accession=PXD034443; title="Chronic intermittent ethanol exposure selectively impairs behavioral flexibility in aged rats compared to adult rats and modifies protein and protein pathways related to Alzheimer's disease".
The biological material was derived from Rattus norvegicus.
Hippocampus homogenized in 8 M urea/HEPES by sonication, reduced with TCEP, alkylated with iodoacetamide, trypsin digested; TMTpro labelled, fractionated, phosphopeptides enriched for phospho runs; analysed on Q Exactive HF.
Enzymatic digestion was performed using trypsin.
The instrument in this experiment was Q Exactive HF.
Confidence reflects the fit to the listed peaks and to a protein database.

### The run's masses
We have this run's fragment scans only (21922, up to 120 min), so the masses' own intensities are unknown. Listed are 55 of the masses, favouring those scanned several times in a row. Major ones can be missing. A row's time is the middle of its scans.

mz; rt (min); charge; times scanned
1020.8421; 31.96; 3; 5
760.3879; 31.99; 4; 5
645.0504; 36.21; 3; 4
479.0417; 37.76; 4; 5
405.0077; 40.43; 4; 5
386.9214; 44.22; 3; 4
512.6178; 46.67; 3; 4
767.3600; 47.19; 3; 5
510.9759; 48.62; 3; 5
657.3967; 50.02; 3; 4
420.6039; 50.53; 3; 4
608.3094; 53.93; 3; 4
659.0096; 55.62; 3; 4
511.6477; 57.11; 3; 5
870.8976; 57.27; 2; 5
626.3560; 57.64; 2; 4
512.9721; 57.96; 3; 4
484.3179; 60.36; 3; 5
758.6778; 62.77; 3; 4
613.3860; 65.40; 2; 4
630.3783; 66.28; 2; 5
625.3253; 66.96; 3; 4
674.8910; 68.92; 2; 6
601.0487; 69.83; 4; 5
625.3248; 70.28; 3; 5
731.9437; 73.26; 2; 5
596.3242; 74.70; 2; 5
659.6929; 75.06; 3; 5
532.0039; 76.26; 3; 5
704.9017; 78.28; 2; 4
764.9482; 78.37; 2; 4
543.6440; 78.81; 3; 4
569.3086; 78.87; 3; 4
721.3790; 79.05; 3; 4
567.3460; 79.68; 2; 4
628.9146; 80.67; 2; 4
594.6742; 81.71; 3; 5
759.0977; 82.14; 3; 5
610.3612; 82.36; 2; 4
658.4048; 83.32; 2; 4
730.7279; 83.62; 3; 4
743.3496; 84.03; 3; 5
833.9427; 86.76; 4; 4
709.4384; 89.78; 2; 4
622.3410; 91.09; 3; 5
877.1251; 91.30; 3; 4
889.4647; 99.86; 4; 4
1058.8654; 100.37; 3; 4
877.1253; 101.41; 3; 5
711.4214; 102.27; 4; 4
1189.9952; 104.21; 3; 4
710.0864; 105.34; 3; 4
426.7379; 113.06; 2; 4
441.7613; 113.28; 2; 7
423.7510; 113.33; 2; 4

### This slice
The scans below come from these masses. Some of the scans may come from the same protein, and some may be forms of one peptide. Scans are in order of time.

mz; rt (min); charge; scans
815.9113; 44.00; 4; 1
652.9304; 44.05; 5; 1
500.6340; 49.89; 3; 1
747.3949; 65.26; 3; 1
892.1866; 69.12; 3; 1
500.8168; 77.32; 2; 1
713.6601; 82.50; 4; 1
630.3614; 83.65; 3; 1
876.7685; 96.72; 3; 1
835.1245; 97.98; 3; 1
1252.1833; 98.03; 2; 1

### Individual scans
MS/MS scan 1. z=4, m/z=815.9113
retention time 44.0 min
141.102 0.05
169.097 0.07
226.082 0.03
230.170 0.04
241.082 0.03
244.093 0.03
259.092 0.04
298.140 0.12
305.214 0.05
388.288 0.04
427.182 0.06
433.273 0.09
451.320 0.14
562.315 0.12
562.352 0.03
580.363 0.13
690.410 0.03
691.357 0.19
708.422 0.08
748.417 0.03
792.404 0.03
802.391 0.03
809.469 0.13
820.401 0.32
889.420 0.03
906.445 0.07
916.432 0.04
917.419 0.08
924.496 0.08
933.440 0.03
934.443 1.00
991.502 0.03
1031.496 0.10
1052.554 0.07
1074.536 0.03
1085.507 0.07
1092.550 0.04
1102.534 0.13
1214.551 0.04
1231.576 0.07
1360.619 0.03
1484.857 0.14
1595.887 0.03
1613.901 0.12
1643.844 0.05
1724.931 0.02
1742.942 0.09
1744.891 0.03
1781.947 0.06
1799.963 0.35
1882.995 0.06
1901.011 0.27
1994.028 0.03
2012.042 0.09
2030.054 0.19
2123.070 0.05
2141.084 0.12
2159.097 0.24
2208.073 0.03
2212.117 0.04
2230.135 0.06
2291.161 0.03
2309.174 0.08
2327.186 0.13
Likeliest peptide: [TMTpro]-QEEENPAEETGEEK[TMTpro]QDTQEK[TMTpro] (99%)
From: Alpha-endosulfine (Ensa, P60841)
Fragment ions: 451.320 y1; 580.363 y2; 708.422 y3; 809.469 y4; 924.496 y5; 1052.554 y6; 1484.857 y7; 1613.901 y8; 1742.942 y9; 1799.963 y10; 1901.011 y11; 2030.054 y12; 2159.097 y13; 2230.135 y14; 2327.186 y15; 433.273 b1; 562.315 b2; 691.357 b3; 820.401 b4; 934.443 b5; 1031.496 b6; 1102.534 b7; 1231.576 b8; 1360.619 b9; 562.352 y2-H2O; 690.410 y3-H2O; 1595.887 y8-H2O; 1724.931 y9-H2O; 1781.947 y10-H2O; 1882.995 y11-H2O; 2012.042 y12-H2O; 2141.084 y13-H2O; 2212.117 y14-H2O; 2309.174 y15-H2O; 802.391 b4-H2O; 916.432 b5-H2O; 917.419 b5-NH3; 1085.507 b7-NH3; 1214.551 b8-NH3; 792.404 a4; 906.445 a5; 1074.536 a7; 141.102 internal-PA-CO; 169.097 internal-PA; 226.082 internal-EN-H2O; 241.082 internal-EE-H2O; 244.093 internal-EN; 259.092 internal-EE; 298.140 internal-PAE; 427.182 internal-PAEE; 748.417 internal-GEEK[TMTpro]; 305.214 tag ion

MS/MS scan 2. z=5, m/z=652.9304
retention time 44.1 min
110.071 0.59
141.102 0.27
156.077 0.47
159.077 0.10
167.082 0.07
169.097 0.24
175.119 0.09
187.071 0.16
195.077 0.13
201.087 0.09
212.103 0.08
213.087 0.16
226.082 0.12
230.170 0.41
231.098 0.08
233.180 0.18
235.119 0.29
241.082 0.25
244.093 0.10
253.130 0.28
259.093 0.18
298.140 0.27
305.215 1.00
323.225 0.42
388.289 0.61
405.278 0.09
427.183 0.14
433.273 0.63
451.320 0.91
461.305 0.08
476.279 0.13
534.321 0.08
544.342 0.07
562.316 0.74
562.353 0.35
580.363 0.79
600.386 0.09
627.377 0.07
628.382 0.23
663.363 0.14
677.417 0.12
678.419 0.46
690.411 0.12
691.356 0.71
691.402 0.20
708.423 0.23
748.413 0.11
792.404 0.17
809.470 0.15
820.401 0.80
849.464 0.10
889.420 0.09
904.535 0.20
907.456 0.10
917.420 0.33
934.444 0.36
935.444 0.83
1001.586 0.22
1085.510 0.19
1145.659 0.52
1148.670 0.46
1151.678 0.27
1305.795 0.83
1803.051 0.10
The same neutral mass as scan 1, in a different charge state and at about the same time. Shared peaks include scan 1's b2, b3, b4, b5, y1, y2, y3 and y4.
Likeliest peptide: [TMTpro]-QEEENPAEETGEEK[TMTpro]QDTQEK[TMTpro] (90%)
From: Alpha-endosulfine (Ensa, P60841)
Fragment ions: 451.320 y1; 580.363 y2; 708.423 y3; 809.470 y4; 433.273 b1; 562.316 b2; 691.356 b3; 820.401 b4; 934.444 b5; 562.353 y2-H2O; 690.411 y3-H2O; 691.402 y3-NH3; 917.420 b5-NH3; 1085.510 b7-NH3; 405.278 a1; 534.321 a2; 663.363 a3; 792.404 a4; 298.140 internal-PAE; 427.183 internal-PAEE; 748.413 internal-GEEK[TMTpro]; 305.215 tag ion

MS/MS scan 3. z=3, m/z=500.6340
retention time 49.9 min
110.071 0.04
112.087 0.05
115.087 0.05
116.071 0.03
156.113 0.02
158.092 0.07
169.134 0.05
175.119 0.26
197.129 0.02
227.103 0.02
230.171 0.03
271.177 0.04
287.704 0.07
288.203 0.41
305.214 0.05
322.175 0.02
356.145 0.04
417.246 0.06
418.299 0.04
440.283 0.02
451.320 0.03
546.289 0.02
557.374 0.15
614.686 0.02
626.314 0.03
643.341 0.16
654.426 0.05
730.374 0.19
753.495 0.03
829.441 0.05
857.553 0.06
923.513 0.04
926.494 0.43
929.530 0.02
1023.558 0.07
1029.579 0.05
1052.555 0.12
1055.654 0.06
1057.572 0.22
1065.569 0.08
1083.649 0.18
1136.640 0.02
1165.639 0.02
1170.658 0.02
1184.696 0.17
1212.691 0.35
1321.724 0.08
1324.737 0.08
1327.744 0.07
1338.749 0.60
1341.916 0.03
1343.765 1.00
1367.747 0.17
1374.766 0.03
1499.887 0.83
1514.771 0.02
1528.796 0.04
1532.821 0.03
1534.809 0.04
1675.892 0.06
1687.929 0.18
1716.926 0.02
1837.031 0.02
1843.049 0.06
Likeliest peptide: [TMTpro]-LRPVSPEEIR (99%)
From: Spire homolog 1 (Drosophila) (Predicted), isoform CRA_b (Spire1, A6IXV4)
Fragment ions: 175.119 y1; 288.203 y2; 417.246 y3; 546.289 y4; 643.341 y5; 322.175 y5^2; 730.374 y6; 829.441 y7; 926.494 y8; 418.299 b1; 287.704 b2^2; 857.553 b5; 1083.649 b7; 1212.691 b8; 158.092 y1-NH3; 271.177 y2-NH3; 626.314 y5-NH3; 1065.569 y9-NH3; 557.374 b2-NH3; 654.426 b3-NH3; 753.495 b4-NH3; 1055.654 a7; 1184.696 a8; 1499.887 precursor; 356.145 internal-PEE; 112.087 R-NH3 immonium; 305.214 tag ion

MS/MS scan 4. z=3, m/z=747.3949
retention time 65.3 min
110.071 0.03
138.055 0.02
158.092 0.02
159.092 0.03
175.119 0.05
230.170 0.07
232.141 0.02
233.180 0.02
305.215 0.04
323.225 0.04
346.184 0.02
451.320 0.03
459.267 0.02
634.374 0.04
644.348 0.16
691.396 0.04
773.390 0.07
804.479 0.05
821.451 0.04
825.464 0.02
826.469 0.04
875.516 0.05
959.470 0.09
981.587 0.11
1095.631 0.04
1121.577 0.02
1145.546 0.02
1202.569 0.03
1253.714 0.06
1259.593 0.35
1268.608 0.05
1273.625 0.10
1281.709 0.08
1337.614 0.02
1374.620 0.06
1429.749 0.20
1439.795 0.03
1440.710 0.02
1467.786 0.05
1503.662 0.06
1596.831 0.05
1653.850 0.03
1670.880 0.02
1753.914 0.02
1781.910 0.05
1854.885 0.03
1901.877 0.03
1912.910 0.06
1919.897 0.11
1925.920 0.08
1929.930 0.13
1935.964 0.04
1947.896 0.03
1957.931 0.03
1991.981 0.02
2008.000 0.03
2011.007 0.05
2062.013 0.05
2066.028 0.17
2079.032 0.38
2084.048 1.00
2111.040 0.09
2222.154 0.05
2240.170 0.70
Likeliest peptide: [TMTpro]-K[TMTpro]EDGGWWEGQINGR (99%)
From: SH3 domain-containing kinase-binding protein 1 (Sh3kbp1, Q925Q9)
Fragment ions: 175.119 y1; 232.141 y2; 346.184 y3; 459.267 y4; 644.348 y6; 773.390 y7; 959.470 y8; 1145.546 y9; 1202.569 y10; 1259.593 y11; 1374.620 y12; 1503.662 y13; 981.587 b3; 1095.631 b5; 1281.709 b6; 1467.786 b7; 1596.831 b8; 1653.850 b9; 1781.910 b10; 158.092 y1-NH3; 1253.714 a6; 1439.795 a7; 1753.914 a10; 2240.170 precursor; 159.092 W immonium; 305.215 tag ion

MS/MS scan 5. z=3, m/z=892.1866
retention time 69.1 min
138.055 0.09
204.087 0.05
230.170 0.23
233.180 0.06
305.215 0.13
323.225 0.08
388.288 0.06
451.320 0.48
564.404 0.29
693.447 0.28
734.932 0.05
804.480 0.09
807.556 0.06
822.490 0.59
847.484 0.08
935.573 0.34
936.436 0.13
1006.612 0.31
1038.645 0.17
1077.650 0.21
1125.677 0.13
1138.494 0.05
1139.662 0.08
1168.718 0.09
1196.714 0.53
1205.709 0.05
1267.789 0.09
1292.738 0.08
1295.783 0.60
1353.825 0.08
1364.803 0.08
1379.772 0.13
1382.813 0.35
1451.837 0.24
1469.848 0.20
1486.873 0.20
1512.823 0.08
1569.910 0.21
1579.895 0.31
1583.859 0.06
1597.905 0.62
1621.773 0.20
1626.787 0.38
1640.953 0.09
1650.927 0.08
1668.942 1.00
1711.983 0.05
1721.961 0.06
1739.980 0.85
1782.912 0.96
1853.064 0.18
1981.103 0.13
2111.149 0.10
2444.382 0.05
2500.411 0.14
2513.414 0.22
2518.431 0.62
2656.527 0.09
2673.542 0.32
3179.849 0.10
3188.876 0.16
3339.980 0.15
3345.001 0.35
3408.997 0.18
Likeliest peptide: [TMTpro]-AK[TMTpro]TESAVSSQAAIEELK[TMTpro] (99%)
From: SH3 domain-containing kinase-binding protein 1 (Sh3kbp1, Q925Q9)
Fragment ions: 451.320 y1; 564.404 y2; 693.447 y3; 822.490 y4; 935.573 y5; 1006.612 y6; 1077.650 y7; 1205.709 y8; 1292.738 y9; 1379.772 y10; 1038.645 b4; 1125.677 b5; 1196.714 b6; 1295.783 b7; 1382.813 b8; 1469.848 b9; 1597.905 b10; 1668.942 b11; 1739.980 b12; 1853.064 b13; 2111.149 b15; 804.480 y4-H2O; 1364.803 b8-H2O; 1451.837 b9-H2O; 1579.895 b10-H2O; 1650.927 b11-H2O; 1721.961 b12-H2O; 1168.718 a6; 1267.789 a7; 1569.910 a10; 1640.953 a11; 1711.983 a12; 305.215 tag ion

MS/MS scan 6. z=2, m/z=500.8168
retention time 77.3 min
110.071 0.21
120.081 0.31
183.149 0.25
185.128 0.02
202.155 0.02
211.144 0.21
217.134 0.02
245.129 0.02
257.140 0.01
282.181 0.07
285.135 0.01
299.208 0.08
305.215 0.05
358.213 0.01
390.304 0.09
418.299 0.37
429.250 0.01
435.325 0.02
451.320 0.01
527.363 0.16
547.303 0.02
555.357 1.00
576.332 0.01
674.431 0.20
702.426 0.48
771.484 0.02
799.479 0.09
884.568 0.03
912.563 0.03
Likeliest peptide: unknown

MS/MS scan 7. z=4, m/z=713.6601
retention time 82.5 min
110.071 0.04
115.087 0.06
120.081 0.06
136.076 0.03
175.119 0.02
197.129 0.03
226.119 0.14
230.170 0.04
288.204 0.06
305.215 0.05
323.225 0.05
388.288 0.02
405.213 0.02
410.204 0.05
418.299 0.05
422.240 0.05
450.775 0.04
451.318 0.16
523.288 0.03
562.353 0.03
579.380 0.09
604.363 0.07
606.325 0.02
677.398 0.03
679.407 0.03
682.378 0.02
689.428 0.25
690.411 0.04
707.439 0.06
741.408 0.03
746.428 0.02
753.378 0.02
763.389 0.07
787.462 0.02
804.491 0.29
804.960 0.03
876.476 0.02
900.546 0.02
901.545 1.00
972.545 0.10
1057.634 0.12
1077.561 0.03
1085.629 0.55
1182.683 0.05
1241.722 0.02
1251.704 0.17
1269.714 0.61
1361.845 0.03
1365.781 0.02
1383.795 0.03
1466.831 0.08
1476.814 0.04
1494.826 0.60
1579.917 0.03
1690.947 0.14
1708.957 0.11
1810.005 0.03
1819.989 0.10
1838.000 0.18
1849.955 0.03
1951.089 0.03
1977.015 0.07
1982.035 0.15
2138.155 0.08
Likeliest peptide: [TMTpro]-RLDPDAIPSPQLTELPPQQK[TMTpro] (99%)
From: SEC24 homolog C, COPII coat complex component (Sec24c, A0A0G2K626)
Fragment ions: 451.318 y1; 579.380 y2; 707.439 y3; 804.491 y4; 901.545 y5; 679.407 y9^2; 689.428 b3; 972.545 b6; 1085.629 b7; 1182.683 b8; 1269.714 b9; 1494.826 b11; 1708.957 b13; 1838.000 b14; 1951.089 b15; 562.353 y2-NH3; 690.411 y3-NH3; 787.462 y4-NH3; 1251.704 b9-H2O; 1476.814 b11-H2O; 1690.947 b13-H2O; 1819.989 b14-H2O; 1057.634 a7; 1241.722 a9; 1466.831 a11; 1810.005 a14; 226.119 internal-PQ; 410.204 internal-PSPQ; 523.288 internal-PSPQL; 682.378 internal-PQLTEL; 305.215 tag ion

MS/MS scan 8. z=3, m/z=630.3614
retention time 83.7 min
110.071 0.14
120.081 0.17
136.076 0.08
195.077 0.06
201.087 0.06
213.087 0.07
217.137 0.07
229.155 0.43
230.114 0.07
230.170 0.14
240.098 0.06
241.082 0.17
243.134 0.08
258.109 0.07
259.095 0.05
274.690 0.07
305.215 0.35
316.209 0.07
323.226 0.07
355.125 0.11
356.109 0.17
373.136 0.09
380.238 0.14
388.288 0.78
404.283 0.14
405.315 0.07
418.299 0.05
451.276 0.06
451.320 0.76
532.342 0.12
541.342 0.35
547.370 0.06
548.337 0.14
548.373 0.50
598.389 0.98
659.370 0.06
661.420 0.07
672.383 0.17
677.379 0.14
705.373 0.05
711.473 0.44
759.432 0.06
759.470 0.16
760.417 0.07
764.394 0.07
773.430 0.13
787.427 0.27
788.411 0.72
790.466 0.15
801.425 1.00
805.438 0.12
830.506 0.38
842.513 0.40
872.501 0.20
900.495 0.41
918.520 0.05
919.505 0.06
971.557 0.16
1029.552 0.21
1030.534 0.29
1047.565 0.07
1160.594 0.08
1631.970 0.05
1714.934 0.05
Likeliest peptide: QEDK[TMTpro]LEMLFK[TMTpro] (99%)
From: SEC24 homolog C, COPII coat complex component (Sec24c, A0A0G2K626)
Fragment ions: 451.320 y1; 598.389 y2; 711.473 y3; 842.513 y4; 971.557 y5; 1631.970 y8; 258.109 b2; 373.136 b3; 805.438 b4; 918.520 b5; 1047.565 b6; 872.501 y9-NH3^2; 240.098 b2-H2O; 241.082 b2-NH3; 355.125 b3-H2O; 356.109 b3-NH3; 787.427 b4-H2O; 788.411 b4-NH3; 1029.552 b6-H2O; 1030.534 b6-NH3; 1160.594 b7-H2O; 230.114 a2; 243.134 internal-LE; 548.337 internal-DK[TMTpro]; 659.370 internal-EDK[TMTpro]-H2O; 661.420 internal-DK[TMTpro]L; 677.379 internal-EDK[TMTpro]; 790.466 internal-EDK[TMTpro]L; 120.081 F immonium; 305.215 tag ion

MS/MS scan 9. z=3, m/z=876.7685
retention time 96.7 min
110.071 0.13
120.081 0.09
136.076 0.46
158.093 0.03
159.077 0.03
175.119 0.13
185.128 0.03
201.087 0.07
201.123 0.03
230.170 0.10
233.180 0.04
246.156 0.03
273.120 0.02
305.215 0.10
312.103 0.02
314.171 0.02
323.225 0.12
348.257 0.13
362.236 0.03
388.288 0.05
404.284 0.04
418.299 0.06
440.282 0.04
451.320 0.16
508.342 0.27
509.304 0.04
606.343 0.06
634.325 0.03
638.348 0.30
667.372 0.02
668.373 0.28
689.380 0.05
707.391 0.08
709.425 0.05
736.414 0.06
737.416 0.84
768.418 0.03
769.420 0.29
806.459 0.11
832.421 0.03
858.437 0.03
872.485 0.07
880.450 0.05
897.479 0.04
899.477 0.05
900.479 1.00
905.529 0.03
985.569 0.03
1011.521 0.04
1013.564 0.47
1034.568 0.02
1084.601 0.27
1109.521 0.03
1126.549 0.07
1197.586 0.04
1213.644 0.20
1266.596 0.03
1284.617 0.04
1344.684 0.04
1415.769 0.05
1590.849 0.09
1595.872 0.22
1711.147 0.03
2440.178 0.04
Likeliest peptide: [TMTpro]-GFEVYLAEMSADNQTC[Carbamidomethyl]GK[TMTpro] (99%)
From: YLP motif-containing protein 1 (Ylpm1, P0CB49)
Fragment ions: 451.320 y1; 508.342 y2; 668.373 y3; 769.420 y4; 897.479 y5; 1011.521 y6; 1126.549 y7; 1197.586 y8; 1284.617 y9; 362.236 b1; 509.304 b2; 638.348 b3; 737.416 b4; 900.479 b5; 1013.564 b6; 1084.601 b7; 1213.644 b8; 1344.684 b9; 880.450 y5-NH3; 1109.521 y7-NH3; 1266.596 y9-H2O; 709.425 a4; 872.485 a5; 985.569 a6; 159.077 internal-SA; 185.128 internal-LA; 201.087 internal-AE; 314.171 internal-LAE; 120.081 F immonium; 136.076 Y immonium; 305.215 tag ion

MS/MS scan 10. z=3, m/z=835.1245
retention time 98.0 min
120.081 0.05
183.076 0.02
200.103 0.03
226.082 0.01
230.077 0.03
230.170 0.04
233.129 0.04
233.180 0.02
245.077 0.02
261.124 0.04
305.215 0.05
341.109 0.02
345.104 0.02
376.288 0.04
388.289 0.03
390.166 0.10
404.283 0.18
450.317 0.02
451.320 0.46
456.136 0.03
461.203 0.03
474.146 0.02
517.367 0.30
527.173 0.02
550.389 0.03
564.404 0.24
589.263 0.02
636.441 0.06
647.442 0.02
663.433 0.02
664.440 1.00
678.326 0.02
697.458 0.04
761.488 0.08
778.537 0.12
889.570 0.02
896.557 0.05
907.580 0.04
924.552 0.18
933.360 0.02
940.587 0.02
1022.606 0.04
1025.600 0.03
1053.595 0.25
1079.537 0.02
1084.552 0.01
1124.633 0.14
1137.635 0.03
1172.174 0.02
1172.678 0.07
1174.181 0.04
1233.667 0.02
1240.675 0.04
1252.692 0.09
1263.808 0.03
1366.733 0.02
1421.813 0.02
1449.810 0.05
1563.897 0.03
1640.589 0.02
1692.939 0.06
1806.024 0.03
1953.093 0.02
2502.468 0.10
Likeliest peptide: [TMTpro]-VIFPYEAQNDDELTIK[TMTpro] (99%)
From: SH3 domain-containing kinase-binding protein 1 (Sh3kbp1, Q925Q9)
Fragment ions: 451.320 y1; 564.404 y2; 778.537 y4; 907.580 y5; 1022.606 y6; 1137.635 y7; 404.283 b1; 517.367 b2; 664.440 b3; 761.488 b4; 924.552 b5; 1053.595 b6; 1124.633 b7; 1252.692 b8; 1366.733 b9; 647.442 y3-H2O; 889.570 y5-H2O; 1233.667 y8-H2O; 376.288 a1; 636.441 a3; 896.557 a5; 1025.600 a6; 200.103 internal-AQ; 230.077 internal-ND; 233.129 internal-PY-CO; 245.077 internal-DE; 261.124 internal-PY; 345.104 internal-NDD; 390.166 internal-PYE; 461.203 internal-PYEA; 474.146 internal-NDDE; 589.263 internal-PYEAQ; 120.081 F immonium; 305.215 tag ion

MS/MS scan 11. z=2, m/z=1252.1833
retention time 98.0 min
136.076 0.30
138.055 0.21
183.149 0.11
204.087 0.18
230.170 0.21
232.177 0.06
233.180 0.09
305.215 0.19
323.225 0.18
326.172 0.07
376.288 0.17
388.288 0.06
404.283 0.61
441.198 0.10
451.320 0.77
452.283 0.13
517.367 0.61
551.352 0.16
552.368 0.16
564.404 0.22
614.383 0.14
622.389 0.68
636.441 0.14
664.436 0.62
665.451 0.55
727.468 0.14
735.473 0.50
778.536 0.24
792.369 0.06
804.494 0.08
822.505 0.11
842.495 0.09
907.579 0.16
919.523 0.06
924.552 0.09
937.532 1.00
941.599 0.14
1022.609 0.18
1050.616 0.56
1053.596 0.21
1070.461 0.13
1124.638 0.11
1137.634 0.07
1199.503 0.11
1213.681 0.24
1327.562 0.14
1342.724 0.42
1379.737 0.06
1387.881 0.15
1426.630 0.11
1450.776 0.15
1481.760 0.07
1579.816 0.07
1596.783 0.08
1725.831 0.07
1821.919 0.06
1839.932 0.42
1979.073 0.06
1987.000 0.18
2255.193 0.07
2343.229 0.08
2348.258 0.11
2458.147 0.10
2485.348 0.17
The same neutral mass as scan 10, at another charge and at about the same time. The peaks in common include that scan's b6, b7, y1, y2, y4, y5, y6 and y7.
Likeliest peptide: [TMTpro]-VIFPYEAQNDDELTIK[TMTpro] (99%)
From: SH3 domain-containing kinase-binding protein 1 (Sh3kbp1, Q925Q9)
Fragment ions: 451.320 y1; 564.404 y2; 665.451 y3; 778.536 y4; 907.579 y5; 1022.609 y6; 1137.634 y7; 1379.737 y9; 1450.776 y10; 1579.816 y11; 1839.932 y13; 1987.000 y14; 404.283 b1; 517.367 b2; 664.436 b3; 924.552 b5; 1053.596 b6; 1124.638 b7; 1481.760 b10; 1596.783 b11; 1725.831 b12; 376.288 a1; 636.441 a3; 136.076 Y immonium; 305.215 tag ion

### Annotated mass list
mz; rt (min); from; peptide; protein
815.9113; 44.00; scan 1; [TMTpro]-QEEENPAEETGEEK[TMTpro]QDTQEK[TMTpro]; Ensa
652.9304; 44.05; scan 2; [TMTpro]-QEEENPAEETGEEK[TMTpro]QDTQEK[TMTpro]; Ensa
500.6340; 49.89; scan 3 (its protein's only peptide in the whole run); [TMTpro]-LRPVSPEEIR; Spire1 (rests on one peptide)
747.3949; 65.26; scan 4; [TMTpro]-K[TMTpro]EDGGWWEGQINGR; Sh3kbp1
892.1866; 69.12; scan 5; [TMTpro]-AK[TMTpro]TESAVSSQAAIEELK[TMTpro]; Sh3kbp1
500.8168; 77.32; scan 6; no label; -
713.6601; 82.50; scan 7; [TMTpro]-RLDPDAIPSPQLTELPPQQK[TMTpro]; Sec24c
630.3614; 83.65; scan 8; QEDK[TMTpro]LEMLFK[TMTpro]; Sec24c
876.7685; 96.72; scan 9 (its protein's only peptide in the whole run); [TMTpro]-GFEVYLAEMSADNQTC[Carbamidomethyl]GK[TMTpro]; Ylpm1 (rests on one peptide)
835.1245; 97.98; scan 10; [TMTpro]-VIFPYEAQNDDELTIK[TMTpro]; Sh3kbp1
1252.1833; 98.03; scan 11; [TMTpro]-VIFPYEAQNDDELTIK[TMTpro]; Sh3kbp1

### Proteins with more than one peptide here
- Scans 4, 5, 10 and 11: 3 peptides of SH3 domain-containing kinase-binding protein 1 (Sh3kbp1, Q925Q9). These scans cover residues 31-44, 318-333 and 641-657 of its 709 residues.
- Scans 7 and 8: 2 peptides of SEC24 homolog C, COPII coat complex component (Sec24c, A0A0G2K626). These scans cover residues 321-340 and 1078-1087 of its 1118 residues.